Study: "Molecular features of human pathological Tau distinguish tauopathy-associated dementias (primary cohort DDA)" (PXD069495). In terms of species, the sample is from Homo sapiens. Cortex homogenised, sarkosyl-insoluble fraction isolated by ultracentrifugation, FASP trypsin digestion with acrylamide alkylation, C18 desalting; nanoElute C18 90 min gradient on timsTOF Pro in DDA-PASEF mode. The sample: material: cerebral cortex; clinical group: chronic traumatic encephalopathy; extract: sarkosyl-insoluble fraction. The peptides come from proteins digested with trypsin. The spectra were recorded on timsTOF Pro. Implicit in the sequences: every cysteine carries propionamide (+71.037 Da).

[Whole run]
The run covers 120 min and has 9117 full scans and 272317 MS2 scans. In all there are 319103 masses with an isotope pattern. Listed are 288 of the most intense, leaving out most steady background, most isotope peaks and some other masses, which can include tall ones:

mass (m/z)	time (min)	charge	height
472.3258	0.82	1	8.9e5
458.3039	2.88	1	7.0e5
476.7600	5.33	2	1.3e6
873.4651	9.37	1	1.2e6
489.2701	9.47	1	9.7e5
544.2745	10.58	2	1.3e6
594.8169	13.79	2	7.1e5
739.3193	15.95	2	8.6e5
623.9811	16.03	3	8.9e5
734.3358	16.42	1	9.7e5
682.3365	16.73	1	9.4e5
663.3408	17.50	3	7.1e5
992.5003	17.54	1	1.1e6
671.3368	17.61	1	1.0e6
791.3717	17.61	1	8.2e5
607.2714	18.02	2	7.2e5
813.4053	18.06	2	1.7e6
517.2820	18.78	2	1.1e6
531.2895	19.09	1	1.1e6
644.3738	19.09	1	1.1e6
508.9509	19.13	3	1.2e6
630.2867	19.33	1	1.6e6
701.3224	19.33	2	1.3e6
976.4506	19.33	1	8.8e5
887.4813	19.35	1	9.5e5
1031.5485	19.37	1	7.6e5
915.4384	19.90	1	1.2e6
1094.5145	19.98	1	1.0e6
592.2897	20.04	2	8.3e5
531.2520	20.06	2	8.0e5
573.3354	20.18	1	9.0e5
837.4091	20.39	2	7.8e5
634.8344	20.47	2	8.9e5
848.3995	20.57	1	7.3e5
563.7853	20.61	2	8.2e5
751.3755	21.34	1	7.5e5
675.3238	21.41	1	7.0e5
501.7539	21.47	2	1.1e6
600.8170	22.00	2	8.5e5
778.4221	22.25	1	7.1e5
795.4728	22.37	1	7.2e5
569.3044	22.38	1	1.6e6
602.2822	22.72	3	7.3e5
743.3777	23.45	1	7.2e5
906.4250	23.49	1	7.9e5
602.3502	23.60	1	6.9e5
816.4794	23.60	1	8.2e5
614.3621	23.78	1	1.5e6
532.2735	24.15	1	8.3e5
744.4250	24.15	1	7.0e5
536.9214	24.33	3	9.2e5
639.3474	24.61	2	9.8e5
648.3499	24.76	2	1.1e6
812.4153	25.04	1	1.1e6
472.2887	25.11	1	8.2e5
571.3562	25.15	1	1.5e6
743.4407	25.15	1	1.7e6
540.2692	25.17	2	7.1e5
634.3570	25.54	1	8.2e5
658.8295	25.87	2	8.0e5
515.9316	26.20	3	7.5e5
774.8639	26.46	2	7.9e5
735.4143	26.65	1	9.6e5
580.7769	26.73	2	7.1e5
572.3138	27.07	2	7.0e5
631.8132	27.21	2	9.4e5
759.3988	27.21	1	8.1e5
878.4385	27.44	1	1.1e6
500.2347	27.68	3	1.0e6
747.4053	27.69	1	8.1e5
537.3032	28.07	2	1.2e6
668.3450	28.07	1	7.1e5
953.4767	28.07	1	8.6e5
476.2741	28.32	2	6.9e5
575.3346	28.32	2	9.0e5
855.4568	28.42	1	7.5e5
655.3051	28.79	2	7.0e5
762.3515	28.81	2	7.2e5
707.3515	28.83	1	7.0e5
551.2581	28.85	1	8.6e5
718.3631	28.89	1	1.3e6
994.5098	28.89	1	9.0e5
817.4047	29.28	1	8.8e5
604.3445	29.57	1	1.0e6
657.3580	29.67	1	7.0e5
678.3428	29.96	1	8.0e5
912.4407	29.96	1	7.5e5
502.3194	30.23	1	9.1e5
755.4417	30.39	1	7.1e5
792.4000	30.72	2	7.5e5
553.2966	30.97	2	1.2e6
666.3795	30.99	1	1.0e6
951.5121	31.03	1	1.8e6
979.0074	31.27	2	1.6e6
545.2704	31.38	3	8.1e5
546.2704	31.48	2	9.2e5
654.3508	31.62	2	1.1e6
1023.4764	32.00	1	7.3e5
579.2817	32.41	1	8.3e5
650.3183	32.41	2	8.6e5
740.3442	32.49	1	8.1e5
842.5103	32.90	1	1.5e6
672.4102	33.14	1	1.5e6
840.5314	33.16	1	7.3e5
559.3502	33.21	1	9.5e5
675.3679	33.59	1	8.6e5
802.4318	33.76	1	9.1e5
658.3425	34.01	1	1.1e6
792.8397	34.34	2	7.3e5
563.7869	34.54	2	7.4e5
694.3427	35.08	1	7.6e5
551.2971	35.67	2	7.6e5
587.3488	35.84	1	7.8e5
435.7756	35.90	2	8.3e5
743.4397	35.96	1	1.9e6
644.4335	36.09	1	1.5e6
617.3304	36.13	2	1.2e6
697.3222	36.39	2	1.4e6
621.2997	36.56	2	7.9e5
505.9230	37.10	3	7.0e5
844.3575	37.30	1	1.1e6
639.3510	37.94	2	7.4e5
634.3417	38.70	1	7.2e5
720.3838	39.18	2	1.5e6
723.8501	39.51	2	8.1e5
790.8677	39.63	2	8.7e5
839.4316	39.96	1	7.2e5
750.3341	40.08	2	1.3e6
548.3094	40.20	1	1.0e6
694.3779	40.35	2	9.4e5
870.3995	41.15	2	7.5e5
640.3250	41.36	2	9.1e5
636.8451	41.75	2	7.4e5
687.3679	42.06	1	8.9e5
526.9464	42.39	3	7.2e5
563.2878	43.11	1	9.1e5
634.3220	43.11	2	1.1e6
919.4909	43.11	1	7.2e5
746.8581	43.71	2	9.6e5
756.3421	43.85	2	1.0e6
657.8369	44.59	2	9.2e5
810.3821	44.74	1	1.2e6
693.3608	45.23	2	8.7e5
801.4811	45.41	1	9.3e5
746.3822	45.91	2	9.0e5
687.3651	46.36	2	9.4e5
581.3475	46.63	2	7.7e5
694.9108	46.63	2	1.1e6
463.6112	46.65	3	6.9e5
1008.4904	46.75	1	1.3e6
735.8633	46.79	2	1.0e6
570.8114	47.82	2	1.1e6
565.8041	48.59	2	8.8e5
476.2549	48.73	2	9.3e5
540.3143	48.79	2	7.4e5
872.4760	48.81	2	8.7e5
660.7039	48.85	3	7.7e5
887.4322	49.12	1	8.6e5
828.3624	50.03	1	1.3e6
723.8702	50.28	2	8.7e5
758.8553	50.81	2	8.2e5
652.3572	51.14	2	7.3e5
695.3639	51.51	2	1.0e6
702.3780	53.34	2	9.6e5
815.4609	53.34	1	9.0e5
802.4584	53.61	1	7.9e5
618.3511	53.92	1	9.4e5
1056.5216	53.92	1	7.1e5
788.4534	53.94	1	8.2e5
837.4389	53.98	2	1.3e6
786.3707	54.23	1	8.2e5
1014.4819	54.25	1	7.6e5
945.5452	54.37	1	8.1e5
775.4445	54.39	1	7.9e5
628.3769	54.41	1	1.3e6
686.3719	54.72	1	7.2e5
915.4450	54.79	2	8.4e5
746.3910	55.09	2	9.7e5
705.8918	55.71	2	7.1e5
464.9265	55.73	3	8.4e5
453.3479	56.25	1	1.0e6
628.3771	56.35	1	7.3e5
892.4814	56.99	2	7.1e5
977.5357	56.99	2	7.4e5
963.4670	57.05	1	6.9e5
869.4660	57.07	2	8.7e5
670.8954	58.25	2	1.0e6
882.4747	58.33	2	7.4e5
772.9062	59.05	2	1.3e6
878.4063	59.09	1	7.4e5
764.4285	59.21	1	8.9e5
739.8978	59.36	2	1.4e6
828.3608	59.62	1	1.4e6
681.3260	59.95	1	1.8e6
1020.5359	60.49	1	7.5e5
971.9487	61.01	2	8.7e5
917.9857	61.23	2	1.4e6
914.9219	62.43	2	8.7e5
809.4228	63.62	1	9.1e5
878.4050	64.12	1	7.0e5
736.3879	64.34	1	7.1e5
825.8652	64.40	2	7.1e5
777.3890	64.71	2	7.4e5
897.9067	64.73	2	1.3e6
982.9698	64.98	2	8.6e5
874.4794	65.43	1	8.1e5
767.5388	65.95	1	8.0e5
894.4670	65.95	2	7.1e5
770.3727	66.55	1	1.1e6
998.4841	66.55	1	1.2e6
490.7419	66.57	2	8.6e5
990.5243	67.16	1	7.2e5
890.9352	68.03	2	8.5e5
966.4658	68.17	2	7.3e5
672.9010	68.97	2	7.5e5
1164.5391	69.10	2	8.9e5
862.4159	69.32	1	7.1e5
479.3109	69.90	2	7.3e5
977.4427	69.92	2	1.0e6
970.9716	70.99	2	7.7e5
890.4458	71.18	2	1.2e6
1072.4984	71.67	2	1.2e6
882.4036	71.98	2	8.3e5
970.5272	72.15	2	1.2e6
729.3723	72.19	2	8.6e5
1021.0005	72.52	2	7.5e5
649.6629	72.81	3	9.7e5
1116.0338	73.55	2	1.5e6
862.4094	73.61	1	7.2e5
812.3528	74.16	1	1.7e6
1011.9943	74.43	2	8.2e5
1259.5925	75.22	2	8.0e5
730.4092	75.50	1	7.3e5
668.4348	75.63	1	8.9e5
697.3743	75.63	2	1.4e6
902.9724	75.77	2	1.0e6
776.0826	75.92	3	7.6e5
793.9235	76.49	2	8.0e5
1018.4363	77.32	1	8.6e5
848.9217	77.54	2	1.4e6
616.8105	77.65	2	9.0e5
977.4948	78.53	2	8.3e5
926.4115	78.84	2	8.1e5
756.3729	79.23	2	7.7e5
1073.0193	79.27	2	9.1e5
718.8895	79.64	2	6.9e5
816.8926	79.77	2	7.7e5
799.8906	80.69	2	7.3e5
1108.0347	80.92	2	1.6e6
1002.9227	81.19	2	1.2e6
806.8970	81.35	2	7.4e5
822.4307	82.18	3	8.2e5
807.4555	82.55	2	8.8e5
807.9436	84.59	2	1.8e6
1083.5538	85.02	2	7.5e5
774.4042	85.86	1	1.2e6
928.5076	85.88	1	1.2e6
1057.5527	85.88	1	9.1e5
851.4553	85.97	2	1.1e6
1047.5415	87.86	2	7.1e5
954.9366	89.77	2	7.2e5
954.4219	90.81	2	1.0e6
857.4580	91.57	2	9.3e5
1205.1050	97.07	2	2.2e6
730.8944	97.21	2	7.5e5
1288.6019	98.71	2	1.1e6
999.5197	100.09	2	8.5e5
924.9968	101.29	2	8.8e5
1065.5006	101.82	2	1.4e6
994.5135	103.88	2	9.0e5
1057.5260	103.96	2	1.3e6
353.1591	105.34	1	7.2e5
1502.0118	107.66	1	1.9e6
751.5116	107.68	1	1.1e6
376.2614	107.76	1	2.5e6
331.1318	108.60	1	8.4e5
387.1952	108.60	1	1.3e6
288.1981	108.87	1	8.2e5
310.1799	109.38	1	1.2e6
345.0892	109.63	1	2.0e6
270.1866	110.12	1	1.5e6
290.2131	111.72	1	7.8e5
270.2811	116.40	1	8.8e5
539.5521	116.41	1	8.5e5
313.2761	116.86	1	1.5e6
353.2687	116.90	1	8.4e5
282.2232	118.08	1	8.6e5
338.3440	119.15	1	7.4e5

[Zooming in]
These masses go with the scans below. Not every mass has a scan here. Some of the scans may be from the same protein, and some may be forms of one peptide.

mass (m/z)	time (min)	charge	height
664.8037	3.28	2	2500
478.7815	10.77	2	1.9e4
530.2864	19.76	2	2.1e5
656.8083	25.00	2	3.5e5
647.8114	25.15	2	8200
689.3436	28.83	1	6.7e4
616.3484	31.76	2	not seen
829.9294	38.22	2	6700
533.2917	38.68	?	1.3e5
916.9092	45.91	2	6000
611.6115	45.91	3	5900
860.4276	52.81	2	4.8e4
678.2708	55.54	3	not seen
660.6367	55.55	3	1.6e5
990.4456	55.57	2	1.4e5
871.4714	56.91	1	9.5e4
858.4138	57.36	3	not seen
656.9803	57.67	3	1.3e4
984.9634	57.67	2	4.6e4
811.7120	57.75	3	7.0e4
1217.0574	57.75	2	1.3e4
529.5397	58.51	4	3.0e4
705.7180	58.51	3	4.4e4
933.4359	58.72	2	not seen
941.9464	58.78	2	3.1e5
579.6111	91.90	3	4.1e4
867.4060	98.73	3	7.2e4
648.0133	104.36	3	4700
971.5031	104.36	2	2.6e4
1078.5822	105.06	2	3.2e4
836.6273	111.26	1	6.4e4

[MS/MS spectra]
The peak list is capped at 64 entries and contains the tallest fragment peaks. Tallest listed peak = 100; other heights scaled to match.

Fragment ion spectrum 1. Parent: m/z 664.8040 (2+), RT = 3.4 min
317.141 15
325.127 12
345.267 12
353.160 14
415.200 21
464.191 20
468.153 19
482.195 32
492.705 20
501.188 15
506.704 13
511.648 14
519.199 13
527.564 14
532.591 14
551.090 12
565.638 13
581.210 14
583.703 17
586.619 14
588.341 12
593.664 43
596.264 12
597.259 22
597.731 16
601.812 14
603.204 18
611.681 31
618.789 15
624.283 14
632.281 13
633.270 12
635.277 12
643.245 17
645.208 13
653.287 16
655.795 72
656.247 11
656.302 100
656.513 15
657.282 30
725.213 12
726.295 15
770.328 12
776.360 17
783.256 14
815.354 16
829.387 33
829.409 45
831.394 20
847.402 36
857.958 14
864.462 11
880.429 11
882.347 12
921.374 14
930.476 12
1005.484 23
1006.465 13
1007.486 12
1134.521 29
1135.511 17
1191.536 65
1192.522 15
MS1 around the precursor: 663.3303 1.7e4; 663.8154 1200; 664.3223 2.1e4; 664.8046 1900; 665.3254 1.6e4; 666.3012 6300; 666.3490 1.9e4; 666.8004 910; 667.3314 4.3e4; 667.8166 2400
Fragment annotation:
prec-NH3++ 656.302
prec-H2O++ 655.795
y10+ 1191.536
y6+ 847.402
y6-H2O+ 829.387
b5+ 482.195
y9+ 1134.521
y8+ 1005.484
y6-H2O++ 415.200
b5-H2O+ 464.191
y10++ 596.264
Shortlist:
- HGESAW(ox)NLENR [very low]
From: Phosphoglycerate mutase 1 (PGAM1, P18669), if the peptide is right

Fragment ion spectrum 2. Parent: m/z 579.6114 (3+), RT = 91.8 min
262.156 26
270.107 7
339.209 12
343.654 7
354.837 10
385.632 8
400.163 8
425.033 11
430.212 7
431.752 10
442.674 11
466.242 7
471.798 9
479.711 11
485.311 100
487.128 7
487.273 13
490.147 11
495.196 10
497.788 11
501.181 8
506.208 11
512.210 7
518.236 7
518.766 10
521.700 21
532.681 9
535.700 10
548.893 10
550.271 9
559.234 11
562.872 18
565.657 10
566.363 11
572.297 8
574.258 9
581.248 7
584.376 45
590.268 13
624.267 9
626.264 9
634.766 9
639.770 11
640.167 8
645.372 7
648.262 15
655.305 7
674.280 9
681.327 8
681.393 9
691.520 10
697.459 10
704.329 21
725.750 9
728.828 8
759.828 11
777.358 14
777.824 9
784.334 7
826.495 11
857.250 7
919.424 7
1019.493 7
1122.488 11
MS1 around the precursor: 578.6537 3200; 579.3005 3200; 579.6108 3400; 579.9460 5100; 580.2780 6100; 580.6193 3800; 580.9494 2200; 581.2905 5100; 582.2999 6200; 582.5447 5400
Fragment annotation:
y4+ 485.311
y5+ 584.376
y7+ 826.495
y9+ 1122.488
y6+ 697.459
y12+++ 518.236
Shortlist:
- ALPFWNEEIVPQIK with an iron(III) ion in place of three protons (+52.911 Da) (unlocalised) [low]
From: Phosphoglycerate mutase 1 (PGAM1, P18669) (or a close relative), if the peptide is right

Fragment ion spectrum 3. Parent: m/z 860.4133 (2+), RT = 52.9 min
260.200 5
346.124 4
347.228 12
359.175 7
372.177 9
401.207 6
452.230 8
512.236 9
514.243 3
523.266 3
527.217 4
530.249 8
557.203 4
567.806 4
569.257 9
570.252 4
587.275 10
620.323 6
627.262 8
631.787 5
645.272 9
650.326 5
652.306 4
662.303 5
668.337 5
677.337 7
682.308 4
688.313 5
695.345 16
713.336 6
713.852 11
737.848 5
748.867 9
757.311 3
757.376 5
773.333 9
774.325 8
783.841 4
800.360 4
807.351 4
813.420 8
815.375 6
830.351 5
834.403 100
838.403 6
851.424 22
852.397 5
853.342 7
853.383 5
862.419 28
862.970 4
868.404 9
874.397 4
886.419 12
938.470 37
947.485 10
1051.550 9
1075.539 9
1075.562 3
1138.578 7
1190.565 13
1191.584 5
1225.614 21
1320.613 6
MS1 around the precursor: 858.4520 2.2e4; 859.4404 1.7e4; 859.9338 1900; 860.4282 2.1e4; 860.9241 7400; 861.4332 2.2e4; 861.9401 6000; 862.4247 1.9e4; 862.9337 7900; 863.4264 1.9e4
Fragment annotation:
y7+ 834.403
y10+ 1190.565
y3+ 347.228
b8+ 886.419
y10-NH3++ 587.275
y8+ 947.485
y9+ 1075.539
b6+ 645.272
b8-H2O+ 868.404
b5-H2O+ 512.236
b7+ 773.333
b6-H2O+ 627.262
b5+ 530.249
b4+ 401.207
y2+ 260.200
y5+ 650.326
TED internal 346.124
Shortlist:
- ADLTEDQLPSCESLK [high]
From: Phosphoglycerate mutase 1 (PGAM1, P18669)

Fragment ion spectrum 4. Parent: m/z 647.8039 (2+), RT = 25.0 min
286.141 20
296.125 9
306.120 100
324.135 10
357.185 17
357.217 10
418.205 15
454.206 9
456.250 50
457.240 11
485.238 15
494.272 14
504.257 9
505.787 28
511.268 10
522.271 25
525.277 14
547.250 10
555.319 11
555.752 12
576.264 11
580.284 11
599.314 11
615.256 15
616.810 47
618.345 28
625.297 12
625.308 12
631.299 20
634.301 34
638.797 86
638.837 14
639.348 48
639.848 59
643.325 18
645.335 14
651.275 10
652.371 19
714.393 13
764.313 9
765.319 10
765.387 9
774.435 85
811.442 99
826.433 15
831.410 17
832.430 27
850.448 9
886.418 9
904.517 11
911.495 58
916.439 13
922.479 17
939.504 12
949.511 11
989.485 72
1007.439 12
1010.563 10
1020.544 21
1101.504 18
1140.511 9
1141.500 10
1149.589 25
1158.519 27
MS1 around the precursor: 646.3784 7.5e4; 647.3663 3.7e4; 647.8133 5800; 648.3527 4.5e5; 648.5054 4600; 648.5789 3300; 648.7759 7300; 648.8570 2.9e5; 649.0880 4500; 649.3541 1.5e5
Fragment annotation:
b3+ 306.120
prec-H2O++ 638.797
y8+ 989.485
y6+ 831.410
y3+ 418.205
y5+ 645.335
y10-NH3+ 1140.511
b7+ 764.313
Shortlist:
- HGE(-h2o)SAWNLENR [medium]
From: Phosphoglycerate mutase 1 (PGAM1, P18669), if the peptide is right

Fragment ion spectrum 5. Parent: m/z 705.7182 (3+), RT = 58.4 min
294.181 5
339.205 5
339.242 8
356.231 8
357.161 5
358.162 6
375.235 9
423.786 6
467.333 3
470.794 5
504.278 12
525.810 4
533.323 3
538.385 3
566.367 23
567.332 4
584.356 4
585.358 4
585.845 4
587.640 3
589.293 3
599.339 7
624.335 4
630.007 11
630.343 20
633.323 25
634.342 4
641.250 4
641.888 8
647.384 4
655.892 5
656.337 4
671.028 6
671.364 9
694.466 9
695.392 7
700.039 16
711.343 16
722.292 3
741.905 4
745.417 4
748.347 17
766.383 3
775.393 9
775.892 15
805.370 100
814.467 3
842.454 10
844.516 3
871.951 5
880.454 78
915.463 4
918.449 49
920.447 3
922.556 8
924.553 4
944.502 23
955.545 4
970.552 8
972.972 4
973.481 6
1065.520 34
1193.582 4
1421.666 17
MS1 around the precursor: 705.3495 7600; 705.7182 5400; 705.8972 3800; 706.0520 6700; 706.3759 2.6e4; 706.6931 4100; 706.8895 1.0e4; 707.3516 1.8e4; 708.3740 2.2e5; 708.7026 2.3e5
Fragment annotation:
y7+ 805.370
y15++ 880.454
y8+ 918.449
y9+ 1065.520
y5+ 633.323
y16++ 944.502
b5+ 566.367
y16+++ isotope 630.343
y6+ 748.347
y12+ 1421.666
y12++ 711.343
prec-NH3+++ 700.039
y13++ isotope 775.892
y4+ 504.278
y16+++ 630.007
y3+ 375.235
y13++ 775.393
b6+ 694.466
LKP internal 339.242
b3+ 356.231
b8+ 922.556
b10++ 599.339
PIKPMQ internal 695.392
PMQ internal 357.161
b3-NH3+ 339.205
y15-NH3++ 871.951
b11++ 655.892
y10+ 1193.582
PIKPM internal 567.332
b9++ 525.810
b13++ 741.905
b11-NH3++ 647.384
y13-H2O++ 766.383
KPIK internal 467.333
Shortlist:
- NLKPIKPMQFLGDEETVR [high]
From: Phosphoglycerate mutase 1 (PGAM1, P18669)

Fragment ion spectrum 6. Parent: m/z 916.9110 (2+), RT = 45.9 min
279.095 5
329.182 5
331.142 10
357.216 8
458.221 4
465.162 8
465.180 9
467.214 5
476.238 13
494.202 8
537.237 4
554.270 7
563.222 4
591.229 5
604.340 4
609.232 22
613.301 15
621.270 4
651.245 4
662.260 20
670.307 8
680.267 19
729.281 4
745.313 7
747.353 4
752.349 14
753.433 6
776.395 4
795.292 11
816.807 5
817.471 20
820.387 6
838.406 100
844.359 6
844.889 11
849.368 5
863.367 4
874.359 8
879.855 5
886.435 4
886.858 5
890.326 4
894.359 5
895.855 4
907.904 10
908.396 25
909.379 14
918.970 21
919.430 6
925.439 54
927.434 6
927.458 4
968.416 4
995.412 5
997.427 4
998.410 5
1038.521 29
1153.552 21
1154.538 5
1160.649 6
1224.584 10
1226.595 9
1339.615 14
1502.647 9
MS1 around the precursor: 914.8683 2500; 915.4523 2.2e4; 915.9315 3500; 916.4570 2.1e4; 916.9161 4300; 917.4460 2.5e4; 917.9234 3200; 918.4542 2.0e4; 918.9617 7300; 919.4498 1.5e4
Fragment annotation:
y8+ 838.406
y9+ 925.439
y10+ 1038.521
b8+ 908.396
b5+ 609.232
y11+ 1153.552
b6-H2O+ 662.260
b6+ 680.267
y5+ 613.301
y13+ 1339.615
y4+ 476.238
b7+ 795.292
y15++ 844.889
b3+ 331.142
prec-H2O++ 907.904
y12+ 1224.584
WYD internal 465.180
y14+ 1502.647
b4+ 494.202
y6+ 670.307
YDAD internal 465.162
y8-H2O+ 820.387
b9+ 995.412
y3-H2O+ 329.182
b5-H2O+ 591.229
y4-H2O+ 458.221
Shortlist:
- SGWYDADLSPAGHEEAK [high]
From: Phosphoglycerate mutase 1 (PGAM1, P18669)

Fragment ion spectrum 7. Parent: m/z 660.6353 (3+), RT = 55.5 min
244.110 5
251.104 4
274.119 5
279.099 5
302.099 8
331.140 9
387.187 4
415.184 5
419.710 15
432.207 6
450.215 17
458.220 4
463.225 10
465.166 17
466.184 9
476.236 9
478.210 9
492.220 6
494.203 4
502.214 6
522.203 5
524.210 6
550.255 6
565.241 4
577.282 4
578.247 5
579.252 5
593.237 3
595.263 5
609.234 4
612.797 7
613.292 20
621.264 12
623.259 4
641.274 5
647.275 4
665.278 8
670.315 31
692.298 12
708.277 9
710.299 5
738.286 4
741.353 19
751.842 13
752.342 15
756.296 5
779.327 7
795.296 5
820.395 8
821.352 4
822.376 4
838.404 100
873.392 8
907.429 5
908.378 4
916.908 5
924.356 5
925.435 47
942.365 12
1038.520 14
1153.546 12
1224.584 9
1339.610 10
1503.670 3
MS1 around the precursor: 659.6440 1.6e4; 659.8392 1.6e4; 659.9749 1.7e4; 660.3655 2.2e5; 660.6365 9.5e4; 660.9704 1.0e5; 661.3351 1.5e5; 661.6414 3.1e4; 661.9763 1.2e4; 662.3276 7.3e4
Compared with scan 6, this peptide measures about 147.08 Da heavier. The peaks in common include that scan's y5+, y6+, y8+, y9+, y10+, y11+, y12+ and y13+. Shifted by that mass: that scan's b3+ to 478.210 (b4+ here), b4+ to 641.274 (b5+ here), b5+ to 756.296 (b6+ here), b7+ to 942.365 (b8+ here).
Fragment annotation:
y8+ 838.404
y9+ 925.435
y6+ 670.315
y5+ 613.292
y7+ 741.353
a4+ 450.215
y8++ 419.710
y14++ isotope 752.342
y10+ 1038.520
y14++ 751.842
PAGHEE internal 621.264
b8+ 942.365
y11+ 1153.546
y13+ 1339.610
y9++ 463.225
SGW internal 331.140
y12+ 1224.584
y4+ 476.236
b4+ 478.210
DAD internal 302.099
y16++ 873.392
y8-H2O+ 820.395
y12++ 612.797
PAGHE internal 492.220
b5+ 641.274
b8-H2O+ 924.356
y9-H2O+ 907.429
b6+ 756.296
GW internal 244.110
y17++ 916.908
b3-H2O+ 274.119
DADL internal 415.184
YD internal 279.099
b17-H2O++ 908.378
y11++ 577.282
SGWY internal 494.203
b6-H2O+ 738.286
y4-H2O+ 458.220
b5-H2O+ 623.259
ADLS internal 387.187
YD-CO internal 251.104
Shortlist:
- FSGWYDADLSPAGHEEAK [high]
From: Phosphoglycerate mutase 1 (PGAM1, P18669)

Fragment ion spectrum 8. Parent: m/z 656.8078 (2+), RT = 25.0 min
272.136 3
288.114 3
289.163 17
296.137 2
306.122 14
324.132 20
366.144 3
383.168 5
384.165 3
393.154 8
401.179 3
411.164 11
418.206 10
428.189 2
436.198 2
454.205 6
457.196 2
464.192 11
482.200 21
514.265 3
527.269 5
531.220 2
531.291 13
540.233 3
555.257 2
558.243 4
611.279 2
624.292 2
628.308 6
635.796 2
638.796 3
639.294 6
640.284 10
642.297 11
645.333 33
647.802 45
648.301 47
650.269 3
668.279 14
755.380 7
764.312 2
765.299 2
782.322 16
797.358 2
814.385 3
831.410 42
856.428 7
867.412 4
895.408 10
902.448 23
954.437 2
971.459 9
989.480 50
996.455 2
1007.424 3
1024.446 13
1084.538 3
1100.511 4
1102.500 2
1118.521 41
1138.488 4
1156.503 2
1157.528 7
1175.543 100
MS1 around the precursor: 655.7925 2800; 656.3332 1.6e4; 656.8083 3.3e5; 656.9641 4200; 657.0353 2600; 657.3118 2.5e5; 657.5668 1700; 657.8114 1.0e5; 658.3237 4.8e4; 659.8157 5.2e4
Fragment annotation:
y10+ 1175.543
y8+ 989.480
prec-NH3++ 648.301
prec-H2O++ 647.802
y6+ 831.410
y9+ 1118.521
y5+ 645.333
y7+ 902.448
b5+ 482.200
b3+ 324.132
y2+ 289.163
b7+ 782.322
b3-H2O+ 306.122
b6+ 668.279
b9+ 1024.446
y4+ 531.291
b5-H2O+ 464.192
b4+ 411.164
a6+ 640.284
b8+ 895.408
y3+ 418.206
y8-H2O+ 971.459
b4-H2O+ 393.154
y10-H2O+ 1157.528
y5-NH3+ 628.308
a5+ 454.205
a4+ 383.168
y9-H2O+ 1100.511
a8+ 867.412
b10+ 1138.488
y2-NH3+ 272.136
y4-NH3+ 514.265
y6-NH3+ 814.385
b6-H2O+ 650.269
y3-NH3+ 401.179
b9-NH3+ 1007.424
b7-H2O+ 764.312
a9+ 996.455
a3+ 296.137
b7-NH3+ 765.299
Shortlist:
- HGESAWNLENR [high]
From: Phosphoglycerate mutase 1 (PGAM1, P18669)

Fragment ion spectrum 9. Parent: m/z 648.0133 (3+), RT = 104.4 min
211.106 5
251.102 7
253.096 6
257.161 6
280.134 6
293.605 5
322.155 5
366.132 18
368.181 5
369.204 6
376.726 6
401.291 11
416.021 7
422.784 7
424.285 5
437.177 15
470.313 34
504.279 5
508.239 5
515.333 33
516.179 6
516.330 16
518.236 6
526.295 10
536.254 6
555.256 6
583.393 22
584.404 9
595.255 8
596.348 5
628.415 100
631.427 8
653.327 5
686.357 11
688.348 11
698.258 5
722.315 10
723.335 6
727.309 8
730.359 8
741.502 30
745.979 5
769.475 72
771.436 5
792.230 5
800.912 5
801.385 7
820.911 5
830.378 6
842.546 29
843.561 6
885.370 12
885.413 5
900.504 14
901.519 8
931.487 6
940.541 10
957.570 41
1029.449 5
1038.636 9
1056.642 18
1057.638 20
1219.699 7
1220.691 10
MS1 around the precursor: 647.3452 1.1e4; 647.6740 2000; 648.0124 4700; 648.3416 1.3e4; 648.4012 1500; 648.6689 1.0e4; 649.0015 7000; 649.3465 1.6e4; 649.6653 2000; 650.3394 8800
Fragment annotation:
y6+ 769.475
y4+ 470.313
y5+ 583.393
y7+ 900.504
b6+ 686.357
y2-NH3+ 257.161
y6-NH3++ 376.726
Shortlist:
- WTVLDAIDQMWLPVVR [fairly high]
From: Phosphoglycerate mutase 1 (PGAM1, P18669) (or a close relative)

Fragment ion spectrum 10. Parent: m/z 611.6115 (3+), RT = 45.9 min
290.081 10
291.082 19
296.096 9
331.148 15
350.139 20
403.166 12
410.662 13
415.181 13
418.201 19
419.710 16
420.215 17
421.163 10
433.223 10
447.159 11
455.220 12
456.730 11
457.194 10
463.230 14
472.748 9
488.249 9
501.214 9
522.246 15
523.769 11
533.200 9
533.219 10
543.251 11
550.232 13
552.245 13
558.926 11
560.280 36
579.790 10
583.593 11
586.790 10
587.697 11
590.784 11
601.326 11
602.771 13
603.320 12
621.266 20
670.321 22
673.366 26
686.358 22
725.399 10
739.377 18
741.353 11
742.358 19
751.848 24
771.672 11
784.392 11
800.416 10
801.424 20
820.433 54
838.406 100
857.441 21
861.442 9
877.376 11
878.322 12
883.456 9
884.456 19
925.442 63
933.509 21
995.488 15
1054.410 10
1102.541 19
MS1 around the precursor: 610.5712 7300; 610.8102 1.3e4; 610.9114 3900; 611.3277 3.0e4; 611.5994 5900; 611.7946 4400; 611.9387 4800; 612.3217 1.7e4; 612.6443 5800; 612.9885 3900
The same neutral mass as scan 6, at another charge and at about the same time. Shared peaks include that scan's b3+, y6+, y8+ and y9+.
Fragment annotation:
y8+ 838.406
y9+ 925.442
y14++ 751.848
y6+ 670.321
PAGHEE internal 621.266
YDA internal 350.139
y8++ 419.710
b3+ 331.148
y9++ 463.230
y7+ 741.353
Shortlist:
- SGWYDADLSPAGHEEAK [fairly high]
From: Phosphoglycerate mutase 1 (PGAM1, P18669)

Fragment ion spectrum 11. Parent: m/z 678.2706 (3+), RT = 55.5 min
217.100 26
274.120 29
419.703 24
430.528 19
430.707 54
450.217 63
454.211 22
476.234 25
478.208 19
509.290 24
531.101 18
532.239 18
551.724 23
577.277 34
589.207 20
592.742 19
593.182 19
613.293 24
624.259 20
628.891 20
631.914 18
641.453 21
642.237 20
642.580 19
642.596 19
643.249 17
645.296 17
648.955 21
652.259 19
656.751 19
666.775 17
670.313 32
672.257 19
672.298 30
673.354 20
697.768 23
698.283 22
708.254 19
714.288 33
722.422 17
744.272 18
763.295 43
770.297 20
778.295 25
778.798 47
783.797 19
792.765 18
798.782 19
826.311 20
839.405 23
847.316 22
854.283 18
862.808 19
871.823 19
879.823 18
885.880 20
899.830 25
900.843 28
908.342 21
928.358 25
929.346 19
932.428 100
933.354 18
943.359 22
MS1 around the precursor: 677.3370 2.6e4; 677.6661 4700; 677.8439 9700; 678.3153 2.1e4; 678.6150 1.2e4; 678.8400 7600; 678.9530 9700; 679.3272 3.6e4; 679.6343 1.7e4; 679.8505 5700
Relative to scan 7, this peptide measures about 52.91 Da heavier. Shared peaks include that scan's b4+, y4+, y5+, y6+, y8++ and y11++. Moved by the same mass, divided by the ion's charge: scan 7's y14++ to 778.295, y17++ to 943.359.
Fragment annotation:
y11++ 577.277
y6+ 670.313
b3-H2O+ 274.120
b2-H2O+ 217.100
y4+ 476.234
y14++ 778.295
y5+ 613.293
y8++ 419.703
y17++ 943.359
b4+ 478.208
prec-H2O+++ 672.257
Shortlist:
- FSGWYDADLSPAGHEEAK plus an iron(III) ion in place of three protons (+52.911 Da), site not determined [fairly high]
From: Phosphoglycerate mutase 1 (PGAM1, P18669)

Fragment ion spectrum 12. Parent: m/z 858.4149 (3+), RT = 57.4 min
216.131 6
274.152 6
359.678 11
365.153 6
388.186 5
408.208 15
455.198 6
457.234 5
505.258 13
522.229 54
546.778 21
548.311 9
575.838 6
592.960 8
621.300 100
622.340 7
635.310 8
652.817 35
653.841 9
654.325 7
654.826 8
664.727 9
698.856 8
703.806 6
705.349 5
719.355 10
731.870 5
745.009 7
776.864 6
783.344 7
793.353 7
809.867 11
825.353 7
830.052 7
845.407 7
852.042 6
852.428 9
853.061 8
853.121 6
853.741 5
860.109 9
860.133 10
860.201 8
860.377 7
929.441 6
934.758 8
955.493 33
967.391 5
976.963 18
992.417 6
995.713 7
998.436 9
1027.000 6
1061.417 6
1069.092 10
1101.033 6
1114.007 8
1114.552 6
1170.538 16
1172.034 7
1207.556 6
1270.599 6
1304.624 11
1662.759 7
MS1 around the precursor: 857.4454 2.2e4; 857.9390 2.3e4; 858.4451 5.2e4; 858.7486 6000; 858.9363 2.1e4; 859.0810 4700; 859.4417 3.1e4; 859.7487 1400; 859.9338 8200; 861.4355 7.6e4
Fragment annotation:
b5+ 621.300
b4+ 522.229
y11++ 652.817
y8+ 955.493
y9++ 546.778
y17++ 976.963
b20++ 1170.538
b7++ 408.208
b9++ 505.258
b14++ 809.867
b6++ 359.678
y11+ 1304.624
y5+ 548.311
b19++ 1114.007
b11++ 635.310
PPME internal 455.198
y10+ 1207.556
y2-H2O+ 216.131
Shortlist:
- RSYDVPPPPMEPDHPFYSNISK [high]
From: Phosphoglycerate mutase 1 (PGAM1, P18669) (or a close relative)

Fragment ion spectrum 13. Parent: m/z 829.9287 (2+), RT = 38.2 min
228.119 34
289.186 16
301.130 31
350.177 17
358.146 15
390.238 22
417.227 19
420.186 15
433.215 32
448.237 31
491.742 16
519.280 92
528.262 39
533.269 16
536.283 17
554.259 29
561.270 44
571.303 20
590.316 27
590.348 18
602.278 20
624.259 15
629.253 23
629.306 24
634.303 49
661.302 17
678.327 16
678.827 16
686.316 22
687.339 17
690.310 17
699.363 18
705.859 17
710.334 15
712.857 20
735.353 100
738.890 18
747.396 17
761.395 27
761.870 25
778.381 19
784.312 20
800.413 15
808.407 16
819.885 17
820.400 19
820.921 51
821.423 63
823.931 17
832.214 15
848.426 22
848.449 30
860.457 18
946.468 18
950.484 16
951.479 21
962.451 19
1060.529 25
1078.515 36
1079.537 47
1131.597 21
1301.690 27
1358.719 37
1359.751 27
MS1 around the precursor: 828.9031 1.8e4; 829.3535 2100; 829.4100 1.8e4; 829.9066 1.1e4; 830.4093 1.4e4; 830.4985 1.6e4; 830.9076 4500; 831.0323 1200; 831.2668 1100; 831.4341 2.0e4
Fragment annotation:
y5+ 519.280
prec-NH3++ 821.423
prec-H2O++ 820.921
b5+ 528.262
y14+ 1358.719
b2+ 301.130
y13+ 1301.690
y6+ 590.316
y15++ 761.395
b6+ 629.306
b7+ 686.316
y4+ 390.238
y11+ 1131.597
b14-NH3++ 712.857
y8+ 860.457
y3+ 289.186
b3+ 358.146
Shortlist:
- HYGGLTGLNK(fo)AETAAK [fairly high]
From: Phosphoglycerate mutase 1 (PGAM1, P18669) (or a close relative)

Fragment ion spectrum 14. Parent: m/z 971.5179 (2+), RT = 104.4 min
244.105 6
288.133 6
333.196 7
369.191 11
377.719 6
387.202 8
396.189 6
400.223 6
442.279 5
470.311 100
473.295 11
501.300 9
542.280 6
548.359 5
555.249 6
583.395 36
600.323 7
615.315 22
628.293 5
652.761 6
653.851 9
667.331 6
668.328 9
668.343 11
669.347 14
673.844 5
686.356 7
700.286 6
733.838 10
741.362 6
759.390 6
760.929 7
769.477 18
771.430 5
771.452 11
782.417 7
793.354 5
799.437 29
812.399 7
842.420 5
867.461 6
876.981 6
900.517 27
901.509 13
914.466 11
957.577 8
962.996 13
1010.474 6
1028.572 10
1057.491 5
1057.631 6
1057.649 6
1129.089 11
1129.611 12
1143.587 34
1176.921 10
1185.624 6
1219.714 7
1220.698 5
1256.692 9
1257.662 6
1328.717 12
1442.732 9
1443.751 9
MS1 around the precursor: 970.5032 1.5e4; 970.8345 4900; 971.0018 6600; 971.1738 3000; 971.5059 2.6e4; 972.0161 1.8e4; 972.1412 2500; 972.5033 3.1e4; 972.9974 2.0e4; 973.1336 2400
Same neutral mass as scan 9, in a different charge state and at about the same time. Recurring here: scan 9's b6+, y4+, y5+, y6+ and y7+.
Fragment annotation:
y4+ 470.311
y5+ 583.395
y9+ 1143.587
b7+ 799.437
y7+ 900.517
b5+ 615.315
y6+ 769.477
prec-NH3++ 962.996
b3-H2O+ 369.191
b8+ 914.466
b6-H2O+ 668.343
y8+ 1028.572
y10+ 1256.692
y12+ 1442.732
b3+ 387.202
b6+ 686.356
b2+ 288.133
Shortlist:
- WTVLDAIDQMWLPVVR [high]
From: Phosphoglycerate mutase 1 (PGAM1, P18669) (or a close relative)

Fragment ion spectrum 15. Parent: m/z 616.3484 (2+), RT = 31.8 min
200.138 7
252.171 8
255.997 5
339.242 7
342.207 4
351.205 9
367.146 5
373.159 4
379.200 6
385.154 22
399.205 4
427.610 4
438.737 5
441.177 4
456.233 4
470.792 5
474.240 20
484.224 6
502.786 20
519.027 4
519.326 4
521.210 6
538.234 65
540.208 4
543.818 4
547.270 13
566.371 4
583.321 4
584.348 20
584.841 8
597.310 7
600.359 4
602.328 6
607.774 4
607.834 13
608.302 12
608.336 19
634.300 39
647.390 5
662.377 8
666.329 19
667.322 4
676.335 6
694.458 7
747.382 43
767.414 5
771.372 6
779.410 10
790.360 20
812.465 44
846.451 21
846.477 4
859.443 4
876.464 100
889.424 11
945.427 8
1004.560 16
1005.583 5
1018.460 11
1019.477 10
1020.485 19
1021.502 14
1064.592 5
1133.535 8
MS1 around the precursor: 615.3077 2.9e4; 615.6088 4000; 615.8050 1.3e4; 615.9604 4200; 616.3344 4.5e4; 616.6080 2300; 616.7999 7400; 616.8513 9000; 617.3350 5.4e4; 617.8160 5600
Against scan 5, the neutral mass is about 883.45 Da lighter. Recurring here: that scan's b5+ and b6+. Moved by the same mass, divided by the ion's charge: that scan's y15++ to 438.737 (y7++ here), y16++ to 502.786 (y8++ here).
Fragment annotation:
y7+ 876.464
y4+ 538.234
y7-CH4SO+ 812.465
y8++ 502.786
prec-CH4SO++ 584.348
y5+ 666.329
prec-NH3++ isotope 608.336
y8+ 1004.560
prec-NH3++ 607.834
y6+ 779.410
b6+ 694.458
a2+ 200.138
LKP internal 339.242
y5-CH4SO+ 602.328
y4-NH3+ 521.210
y7++ 438.737
b5+ 566.371
y7-NH3+ 859.443
y3+ 441.177
Shortlist:
- NLKPIKPM(ox)QF [high]
From: Phosphoglycerate mutase 1 (PGAM1, P18669) (or a close relative)

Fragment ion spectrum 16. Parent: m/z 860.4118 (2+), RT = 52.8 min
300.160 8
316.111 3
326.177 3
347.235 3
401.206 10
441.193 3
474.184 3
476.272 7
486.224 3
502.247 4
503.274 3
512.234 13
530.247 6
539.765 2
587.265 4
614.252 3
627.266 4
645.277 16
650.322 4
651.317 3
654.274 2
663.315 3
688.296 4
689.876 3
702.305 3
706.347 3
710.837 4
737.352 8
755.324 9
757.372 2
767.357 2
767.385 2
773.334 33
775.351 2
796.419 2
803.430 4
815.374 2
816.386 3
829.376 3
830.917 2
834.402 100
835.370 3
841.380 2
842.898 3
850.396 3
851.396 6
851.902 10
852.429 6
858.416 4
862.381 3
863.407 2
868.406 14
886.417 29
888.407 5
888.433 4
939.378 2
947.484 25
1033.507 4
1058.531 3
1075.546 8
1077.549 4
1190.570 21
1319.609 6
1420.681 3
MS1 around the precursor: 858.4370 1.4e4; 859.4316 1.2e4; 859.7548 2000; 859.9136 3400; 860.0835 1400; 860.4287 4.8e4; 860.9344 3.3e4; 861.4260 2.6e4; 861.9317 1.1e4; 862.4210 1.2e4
The same precursor as scan 3 and at about the same time. The peaks in common include that scan's b7+, b8+, y3+, y5+, y7+, y8+, y9+ and y10+.
Fragment annotation:
y7+ 834.402
b7+ 773.334
b8+ 886.417
y8+ 947.484
y10+ 1190.570
b6+ 645.277
b8-H2O+ 868.406
b5-H2O+ 512.234
b4+ 401.206
prec-NH3++ 851.902
b7-H2O+ 755.324
y6+ 737.352
b3+ 300.160
y9+ 1075.546
y4+ 476.272
y11+ 1319.609
b5+ 530.247
prec-H2O++ 851.396
b6-H2O+ 627.266
y12++ 710.837
y10-NH3++ 587.265
y5+ 650.322
PSCESL internal 688.296
EDQL internal 486.224
y11-H2O++ 651.317
TEDQ internal 474.184
y7-H2O+ 816.386
y9-NH3+ 1058.531
y12+ 1420.681
y3+ 347.235
y13++ 767.385
Shortlist:
- ADLTEDQLPSCESLK [high]
From: Phosphoglycerate mutase 1 (PGAM1, P18669)

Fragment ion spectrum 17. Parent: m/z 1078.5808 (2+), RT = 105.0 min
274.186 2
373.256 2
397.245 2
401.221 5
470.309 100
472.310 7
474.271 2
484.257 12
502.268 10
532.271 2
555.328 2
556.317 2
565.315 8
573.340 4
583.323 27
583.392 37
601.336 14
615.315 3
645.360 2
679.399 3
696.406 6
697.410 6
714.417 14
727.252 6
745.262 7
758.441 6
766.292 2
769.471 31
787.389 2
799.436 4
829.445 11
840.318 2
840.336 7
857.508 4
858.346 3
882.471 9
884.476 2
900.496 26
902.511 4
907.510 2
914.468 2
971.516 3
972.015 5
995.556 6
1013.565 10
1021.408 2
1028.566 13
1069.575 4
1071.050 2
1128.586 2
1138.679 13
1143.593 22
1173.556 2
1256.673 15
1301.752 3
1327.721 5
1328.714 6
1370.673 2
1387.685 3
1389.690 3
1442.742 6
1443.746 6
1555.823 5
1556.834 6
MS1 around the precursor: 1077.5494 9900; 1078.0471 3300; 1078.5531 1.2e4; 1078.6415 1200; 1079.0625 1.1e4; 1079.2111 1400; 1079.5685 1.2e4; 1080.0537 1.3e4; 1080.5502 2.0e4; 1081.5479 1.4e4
Against scan 14, this peptide measures about 214.13 Da heavier. The peaks in common include that scan's y4+, y5+, y6+, y8+, y9+ and y12+. Shifted by that mass: that scan's b2+ to 502.268 (b4+ here), b3+ to 601.336 (b5+ here), b5+ to 829.445 (b7+ here), b6+ to 900.496 (b8+ here), b7+ to 1013.565 (b9+ here).
Fragment annotation:
y4+ 470.309
y5+ 583.392
y6+ 769.471
b5-H2O+ 583.323
b8+ 900.496
y9+ 1143.593
b11+ 1256.673
b5+ 601.336
b6+ 714.417
y8+ 1028.566
b4-H2O+ 484.257
b7+ 829.445
b9+ 1013.565
b4+ 502.268
b8-H2O+ 882.471
y13+ isotope 1556.834
b6-H2O+ 696.406
y12+ isotope 1443.746
y11+ isotope 1328.714
y12+ 1442.742
b9-H2O+ 995.556
y11+ 1327.721
y13+ 1555.823
b3+ 401.221
y16++ isotope 972.015
prec-H2O++ 1069.575
a5+ 573.340
y16++ 971.516
b12+ 1387.685
b12-NH3+ 1370.673
a4+ 474.271
b10+ 1128.586
y2+ 274.186
y3+ 373.256
Shortlist:
- TLWTVLDAIDQMWLPVVR [high]
From: Phosphoglycerate mutase 1 (PGAM1, P18669) (or a close relative)

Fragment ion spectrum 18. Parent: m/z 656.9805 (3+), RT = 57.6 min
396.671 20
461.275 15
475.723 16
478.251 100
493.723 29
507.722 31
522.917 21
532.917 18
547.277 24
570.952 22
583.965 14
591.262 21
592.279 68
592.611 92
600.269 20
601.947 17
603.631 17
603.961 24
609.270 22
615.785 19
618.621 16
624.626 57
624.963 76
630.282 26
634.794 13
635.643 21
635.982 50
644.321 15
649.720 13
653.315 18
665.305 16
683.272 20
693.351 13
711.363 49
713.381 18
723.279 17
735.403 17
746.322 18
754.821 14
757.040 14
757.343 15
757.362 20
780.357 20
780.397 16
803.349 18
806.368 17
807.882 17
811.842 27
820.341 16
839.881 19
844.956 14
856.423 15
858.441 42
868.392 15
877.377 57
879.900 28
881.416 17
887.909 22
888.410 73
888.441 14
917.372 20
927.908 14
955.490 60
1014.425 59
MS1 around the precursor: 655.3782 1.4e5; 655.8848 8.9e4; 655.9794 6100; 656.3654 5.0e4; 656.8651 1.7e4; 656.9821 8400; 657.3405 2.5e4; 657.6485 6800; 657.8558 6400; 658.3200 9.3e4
Relative to scan 12, this peptide measures about 604.30 Da lighter. Shared peaks include scan 12's y8+. Shifted by that mass, divided by the ion's charge: scan 12's b14++ to 507.722 (b9++ here), b19++ to 811.842 (b14++ here), b20++ to 868.392 (b15++ here).
Fragment annotation:
y8++ 478.251
y15+++ isotope 592.611
y16+++ isotope 624.963
y15+++ 592.279
y8+ 955.490
b9+ 1014.425
y16+++ 624.626
b8+ 877.377
y6+ 711.363
y7+ 858.441
b9++ 507.722
b14++ 811.842
y15++ 887.909
PFYSN internal 609.270
prec-CH4SO+++ 635.643
PPM(ox)EPD internal 683.272
b14-NH3++ 803.349
PM(ox)EPDH internal 723.279
b6+ 665.305
y4+ 461.275
b15++ 868.392
b13++ 754.821
y16-NH3++ 927.908
y6-H2O+ 693.351
Shortlist:
- PPPPM(ox)EPDHPFYSNISK [fairly high]
- PPPP(ox)MEPDHPFYSNISK [very low]
- PPP(ox)PMEPDHPFYSNISK [very low]
The peaks do not settle the modification site.
From: Phosphoglycerate mutase 1 (PGAM1, P18669) (or a close relative)

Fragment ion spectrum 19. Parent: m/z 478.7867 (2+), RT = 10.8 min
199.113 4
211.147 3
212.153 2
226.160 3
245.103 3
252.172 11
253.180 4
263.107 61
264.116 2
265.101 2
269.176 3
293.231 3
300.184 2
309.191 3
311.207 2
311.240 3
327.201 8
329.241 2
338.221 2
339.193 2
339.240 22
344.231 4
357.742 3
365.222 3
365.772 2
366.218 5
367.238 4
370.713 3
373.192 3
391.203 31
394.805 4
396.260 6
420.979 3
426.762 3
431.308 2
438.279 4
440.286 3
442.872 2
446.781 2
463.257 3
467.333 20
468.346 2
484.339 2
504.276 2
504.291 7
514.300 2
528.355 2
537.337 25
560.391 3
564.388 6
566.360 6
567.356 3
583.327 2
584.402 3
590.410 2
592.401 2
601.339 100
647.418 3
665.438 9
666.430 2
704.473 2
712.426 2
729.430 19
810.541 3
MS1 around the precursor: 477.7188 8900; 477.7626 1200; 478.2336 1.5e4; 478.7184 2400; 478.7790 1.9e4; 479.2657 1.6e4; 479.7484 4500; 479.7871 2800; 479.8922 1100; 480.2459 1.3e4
Relative to scan 15, the neutral mass is about 275.12 Da lighter. Recurring here: that scan's b5+. Shifted by that mass: scan 15's y4+ to 263.107 (y2+ here), y5+ to 391.203 (y3+ here), y6+ to 504.291 (y4+ here), y7+ to 601.339 (y5+ here), y8+ to 729.430 (y6+ here).
Fragment annotation:
y5+ 601.339
y2+ 263.107
y3+ 391.203
y5-CH4SO+ 537.337
LKP internal 339.240
KPIK internal 467.333
y6+ 729.430
y6-CH4SO+ 665.438
y3-CH4SO+ 327.201
y4+ 504.291
b5+ 566.360
b7++ 396.260
y4-CH4SO+ 440.286
y3-H2O+ 373.192
y6++ 365.222
b3-H2O+ 338.221
Shortlist:
- NLKPIKPM(ox) [high]
From: Phosphoglycerate mutase 1 (PGAM1, P18669) (or a close relative)

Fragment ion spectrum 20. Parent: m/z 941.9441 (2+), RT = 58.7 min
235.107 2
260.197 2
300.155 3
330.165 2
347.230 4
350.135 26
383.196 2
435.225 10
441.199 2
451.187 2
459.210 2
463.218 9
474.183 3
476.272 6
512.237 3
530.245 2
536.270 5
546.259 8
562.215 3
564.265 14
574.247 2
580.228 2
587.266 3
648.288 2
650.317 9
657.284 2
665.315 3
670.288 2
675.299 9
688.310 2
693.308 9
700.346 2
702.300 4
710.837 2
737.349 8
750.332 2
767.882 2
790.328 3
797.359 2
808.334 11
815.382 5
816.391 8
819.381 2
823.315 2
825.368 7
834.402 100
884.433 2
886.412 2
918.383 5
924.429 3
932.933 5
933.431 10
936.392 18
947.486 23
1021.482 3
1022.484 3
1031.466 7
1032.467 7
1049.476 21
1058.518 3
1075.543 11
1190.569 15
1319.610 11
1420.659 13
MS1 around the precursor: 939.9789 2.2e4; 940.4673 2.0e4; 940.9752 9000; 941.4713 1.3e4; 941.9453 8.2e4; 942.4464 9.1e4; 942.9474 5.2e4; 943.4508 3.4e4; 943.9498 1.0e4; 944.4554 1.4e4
Against scan 3, the neutral mass is about 163.06 Da heavier. Recurring here: scan 3's y2+, y3+, y5+, y7+, y8+, y9+ and y10+. Shifted by that mass: that scan's b4+ to 564.265 (b5+ here), b5+ to 693.308 (b6+ here), b6+ to 808.334 (b7+ here), b7+ to 936.392 (b8+ here), b8+ to 1049.476 (b9+ here).
Fragment annotation:
y7+ 834.402
b3+ 350.135
y8+ 947.486
b9+ 1049.476
b8+ 936.392
y10+ 1190.569
b5+ 564.265
y12+ 1420.659
y9+ 1075.543
y11+ 1319.610
b7+ 808.334
a4+ 435.225
prec-NH3++ 933.431
b6-H2O+ 675.299
b6+ 693.308
y5+ 650.317
b4+ 463.218
y6+ 737.349
y7-H2O+ 816.391
b5-H2O+ 546.259
b9-H2O+ isotope 1032.467
b9-H2O+ 1031.466
y4+ 476.272
prec-H2O++ 932.933
b8-H2O+ 918.383
a5+ 536.270
y3+ 347.230
a9+ isotope 1022.484
b7-H2O+ 790.328
a9+ 1021.482
y9-NH3+ 1058.518
TEDQ internal 474.183
ADL internal 300.155
a6+ 665.315
y2+ 260.197
DLTE internal 459.210
DLT internal 330.165
b2+ 235.107
y12++ 710.837
Shortlist:
- YADLTEDQLPSCESLK [high]
From: Phosphoglycerate mutase 1 (PGAM1, P18669)

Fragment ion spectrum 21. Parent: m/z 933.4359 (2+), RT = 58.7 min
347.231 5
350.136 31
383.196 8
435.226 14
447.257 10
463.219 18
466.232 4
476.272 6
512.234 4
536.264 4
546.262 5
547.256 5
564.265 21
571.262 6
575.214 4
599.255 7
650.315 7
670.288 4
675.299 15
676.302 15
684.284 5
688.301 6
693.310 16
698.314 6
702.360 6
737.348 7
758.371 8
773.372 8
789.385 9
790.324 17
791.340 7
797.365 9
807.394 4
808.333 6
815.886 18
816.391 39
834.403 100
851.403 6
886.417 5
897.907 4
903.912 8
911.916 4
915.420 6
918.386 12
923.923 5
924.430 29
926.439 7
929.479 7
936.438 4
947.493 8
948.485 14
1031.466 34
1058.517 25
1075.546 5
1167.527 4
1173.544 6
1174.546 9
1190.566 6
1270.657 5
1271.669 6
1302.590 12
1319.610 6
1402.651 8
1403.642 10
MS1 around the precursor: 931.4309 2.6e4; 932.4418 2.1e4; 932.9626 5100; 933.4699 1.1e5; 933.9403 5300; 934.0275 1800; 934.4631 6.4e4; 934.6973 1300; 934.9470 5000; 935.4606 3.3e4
Compared with scan 20, this peptide measures about 17.02 Da lighter. Shared peaks include scan 20's b6+, b7+, y3+, y4+, y5+, y6+, y7+ and y8+. Moved by the same mass: scan 20's y9+ to 1058.517, y10+ to 1173.544, y11+ to 1302.590, y12+ to 1403.642.
Fragment annotation:
y7+ 834.403
y14++ 816.391
b3+ 350.136
prec-H2O++ 924.430
y9+ 1058.517
b5+ 564.265
b4+ 463.219
b7-H2O+ 790.324
b6+ 693.310
b6-H2O+ 675.299
a4+ 435.226
y11+ 1302.590
y12+ 1403.642
y8+ 947.493
y6+ 737.348
y8-H2O+ 929.479
y5+ 650.315
y10+ 1173.544
PSCESL internal 688.301
y4+ 476.272
b7+ 808.333
b5-H2O+ 546.262
y3+ 347.231
PSCES internal 575.214
Shortlist:
- YADLTEDQ(-nh3)LPSCESLK [medium]
From: Phosphoglycerate mutase 1 (PGAM1, P18669), if the peptide is right

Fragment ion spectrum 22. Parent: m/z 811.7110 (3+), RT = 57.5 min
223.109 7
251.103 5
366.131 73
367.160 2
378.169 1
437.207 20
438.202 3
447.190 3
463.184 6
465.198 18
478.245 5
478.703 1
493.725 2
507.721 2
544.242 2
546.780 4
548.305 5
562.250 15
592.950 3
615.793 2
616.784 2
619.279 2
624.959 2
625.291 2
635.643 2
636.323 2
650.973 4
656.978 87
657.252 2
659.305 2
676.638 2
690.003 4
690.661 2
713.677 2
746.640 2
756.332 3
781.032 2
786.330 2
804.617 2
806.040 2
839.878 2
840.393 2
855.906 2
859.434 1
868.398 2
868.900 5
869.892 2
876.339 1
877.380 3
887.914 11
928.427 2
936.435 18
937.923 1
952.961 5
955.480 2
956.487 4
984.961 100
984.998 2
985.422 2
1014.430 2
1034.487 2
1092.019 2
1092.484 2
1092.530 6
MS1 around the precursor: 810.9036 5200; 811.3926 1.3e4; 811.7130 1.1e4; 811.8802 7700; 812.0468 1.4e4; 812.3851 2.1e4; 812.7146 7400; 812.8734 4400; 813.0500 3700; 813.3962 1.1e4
Compared with scan 18, this peptide measures about 464.19 Da heavier. The peaks in common include scan 18's y8+, y8++ and y15++.
Fragment annotation:
y17++ 984.961
b3+ 366.131
a4+ 437.207
b4+ 465.198
y16++ 936.435
b5+ 562.250
y15++ 887.914
a2+ 223.109
y8++ 478.245
y5+ 548.305
y17-CH4SO++ 952.961
b2+ 251.103
y9++ 546.780
y18+++ 690.003
b4-H2O+ 447.190
y18++ 1034.487
y19++ 1092.019
y8+ 955.480
b5-H2O+ 544.242
y15-CH4SO++ 855.906
b6+ 659.305
prec-NH3+++ 806.040
YDV internal 378.169
Shortlist:
- SYDVPPPPM(ox)EPDHPFYSNISK [fairly high]
From: Phosphoglycerate mutase 1 (PGAM1, P18669) (or a close relative)

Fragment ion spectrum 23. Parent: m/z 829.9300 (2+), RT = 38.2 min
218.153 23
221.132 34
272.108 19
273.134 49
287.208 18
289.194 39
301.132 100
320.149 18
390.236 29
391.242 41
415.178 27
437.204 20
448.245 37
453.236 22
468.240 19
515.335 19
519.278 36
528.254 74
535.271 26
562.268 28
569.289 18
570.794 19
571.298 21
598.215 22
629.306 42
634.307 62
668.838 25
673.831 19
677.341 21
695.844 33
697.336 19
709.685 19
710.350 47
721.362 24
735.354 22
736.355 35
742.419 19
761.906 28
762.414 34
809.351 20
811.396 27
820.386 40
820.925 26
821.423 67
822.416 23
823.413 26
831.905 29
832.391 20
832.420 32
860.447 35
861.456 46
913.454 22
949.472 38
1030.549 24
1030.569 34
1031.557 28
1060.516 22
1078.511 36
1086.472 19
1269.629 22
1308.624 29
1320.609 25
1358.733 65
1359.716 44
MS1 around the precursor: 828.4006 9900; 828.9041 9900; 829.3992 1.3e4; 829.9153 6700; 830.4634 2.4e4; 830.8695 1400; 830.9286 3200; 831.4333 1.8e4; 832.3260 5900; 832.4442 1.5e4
Same precursor as scan 13 and at about the same time. Shared peaks include that scan's b2+, b5+, b6+, y4+, y5+, y8+ and y14+.
Fragment annotation:
b2+ 301.132
b5+ 528.254
prec-NH3++ 821.423
y14+ 1358.733
a2+ 273.134
b6+ 629.306
y5+ 519.278
y8+ 860.447
y4+ 390.236
y10+ isotope 1031.557
b4+ 415.178
prec-H2O++ 820.925
b10++ 535.271
b14++ 721.362
y10+ 1030.549
y2+ 218.153
b12+ 1269.629
b9+ 913.454
b11++ isotope 571.298
b11++ 570.794
Shortlist:
- HYGGLTGLNK(fo)AETAAK [fairly high]
From: Phosphoglycerate mutase 1 (PGAM1, P18669) (or a close relative)

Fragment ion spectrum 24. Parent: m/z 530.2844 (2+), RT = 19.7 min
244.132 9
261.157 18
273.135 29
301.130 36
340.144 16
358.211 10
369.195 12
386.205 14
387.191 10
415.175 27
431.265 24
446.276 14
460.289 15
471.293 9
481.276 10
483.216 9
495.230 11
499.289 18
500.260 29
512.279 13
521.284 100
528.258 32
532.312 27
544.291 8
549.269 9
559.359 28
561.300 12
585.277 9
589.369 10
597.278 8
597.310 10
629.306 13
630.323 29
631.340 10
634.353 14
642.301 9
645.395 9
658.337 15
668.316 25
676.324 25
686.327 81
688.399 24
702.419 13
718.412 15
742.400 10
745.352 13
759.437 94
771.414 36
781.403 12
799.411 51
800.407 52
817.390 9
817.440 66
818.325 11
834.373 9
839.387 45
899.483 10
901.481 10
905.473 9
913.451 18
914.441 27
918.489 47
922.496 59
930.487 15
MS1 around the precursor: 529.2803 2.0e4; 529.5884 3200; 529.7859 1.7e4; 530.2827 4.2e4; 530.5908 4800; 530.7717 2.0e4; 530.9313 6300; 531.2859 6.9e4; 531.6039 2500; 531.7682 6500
Compared with scan 13, the neutral mass is about 599.29 Da lighter. Recurring here: that scan's b2+, b5+, b6+ and b7+. Shifted by that mass: that scan's y11+ to 532.312 (y5+ here), y14+ to 759.437 (y8+ here).
Fragment annotation:
prec-H2O++ 521.284
y8+ 759.437
b7+ 686.327
y9+ 922.496
b8+ 799.411
b2+ 301.130
a8+ 771.414
b5+ 528.258
a5+ 500.260
a2+ 273.135
y5+ 532.312
b4+ 415.175
b7-H2O+ 668.316
y4+ 431.265
y2+ 261.157
b9+ 913.451
b3-H2O+ 340.144
a7+ 658.337
TGLN internal 386.205
b6+ 629.306
y7+ 702.419
b8-H2O+ 781.403
y6+ 645.395
y9-NH3+ 905.473
y2-NH3+ 244.132
Shortlist:
- HYGGLTGLNK [high]
From: Phosphoglycerate mutase 1 (PGAM1, P18669) (or a close relative)
Probably mixed in: IQEELSALR/2 at m/z 529.80, with y4+ 446.276, y5+ 559.359, y6+ 688.399, y7+ 817.440

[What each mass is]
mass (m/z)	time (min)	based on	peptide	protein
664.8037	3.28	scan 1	HGESAW(ox)NLENR (only a guess)	PGAM1, if the peptide is right
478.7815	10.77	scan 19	NLKPIKPM(ox)	PGAM1 (or a close relative)
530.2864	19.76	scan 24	HYGGLTGLNK	PGAM1 (or a close relative)
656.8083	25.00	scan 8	HGESAWNLENR	PGAM1
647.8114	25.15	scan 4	HGE(-h2o)SAWNLENR (uncertain)	PGAM1, if the peptide is right
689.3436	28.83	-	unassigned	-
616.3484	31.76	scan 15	NLKPIKPM(ox)QF	PGAM1 (or a close relative)
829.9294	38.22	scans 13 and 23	HYGGLTGLNK(fo)AETAAK	PGAM1 (or a close relative)
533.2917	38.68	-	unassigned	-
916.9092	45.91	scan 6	SGWYDADLSPAGHEEAK	PGAM1
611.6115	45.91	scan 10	SGWYDADLSPAGHEEAK	PGAM1
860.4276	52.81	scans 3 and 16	ADLTEDQLPSCESLK	PGAM1
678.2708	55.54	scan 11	FSGWYDADLSPAGHEEAK with an iron(III) ion in place of three protons (+52.911 Da) (unlocalised)	PGAM1
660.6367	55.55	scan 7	FSGWYDADLSPAGHEEAK	PGAM1
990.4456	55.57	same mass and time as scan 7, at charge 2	FSGWYDADLSPAGHEEAK	PGAM1
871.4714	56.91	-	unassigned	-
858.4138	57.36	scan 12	RSYDVPPPPMEPDHPFYSNISK	PGAM1 (or a close relative)
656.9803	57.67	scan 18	PPPPM(ox)EPDHPFYSNISK (site uncertain)	PGAM1 (or a close relative)
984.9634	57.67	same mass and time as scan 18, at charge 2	PPPPM(ox)EPDHPFYSNISK (site uncertain)	PGAM1 (or a close relative)
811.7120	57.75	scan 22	SYDVPPPPM(ox)EPDHPFYSNISK	PGAM1 (or a close relative)
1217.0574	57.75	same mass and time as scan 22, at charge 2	SYDVPPPPM(ox)EPDHPFYSNISK	PGAM1 (or a close relative)
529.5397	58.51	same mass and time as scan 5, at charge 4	NLKPIKPMQFLGDEETVR	PGAM1
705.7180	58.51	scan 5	NLKPIKPMQFLGDEETVR	PGAM1
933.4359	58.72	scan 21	YADLTEDQ(-nh3)LPSCESLK (uncertain)	PGAM1, if the peptide is right
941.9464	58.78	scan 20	YADLTEDQLPSCESLK	PGAM1
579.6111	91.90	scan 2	ALPFWNEEIVPQIK plus an iron(III) ion in place of three protons (+52.911 Da), site not determined (only a guess)	PGAM1 (or a close relative), if the peptide is right
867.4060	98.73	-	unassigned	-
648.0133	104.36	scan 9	WTVLDAIDQMWLPVVR	PGAM1 (or a close relative)
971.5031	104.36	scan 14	WTVLDAIDQMWLPVVR	PGAM1 (or a close relative)
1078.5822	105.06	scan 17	TLWTVLDAIDQMWLPVVR	PGAM1 (or a close relative)
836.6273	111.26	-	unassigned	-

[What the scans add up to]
- Scans 3, 5, 6, 7, 8, 9, 10, 11, 12, 13, 14, 15, 16, 17, 18, 19, 20, 22, 23 and 24: 15 peptides of Phosphoglycerate mutase 1 (PGAM1, P18669). These scans cover residues 11-39, 66-83, 91-106, 117-138, 142-157 and 223-240 of its 254 residues. 9 of the peptides could also come from a close relative. Scans 1, 2, 4 and 21 may belong here too.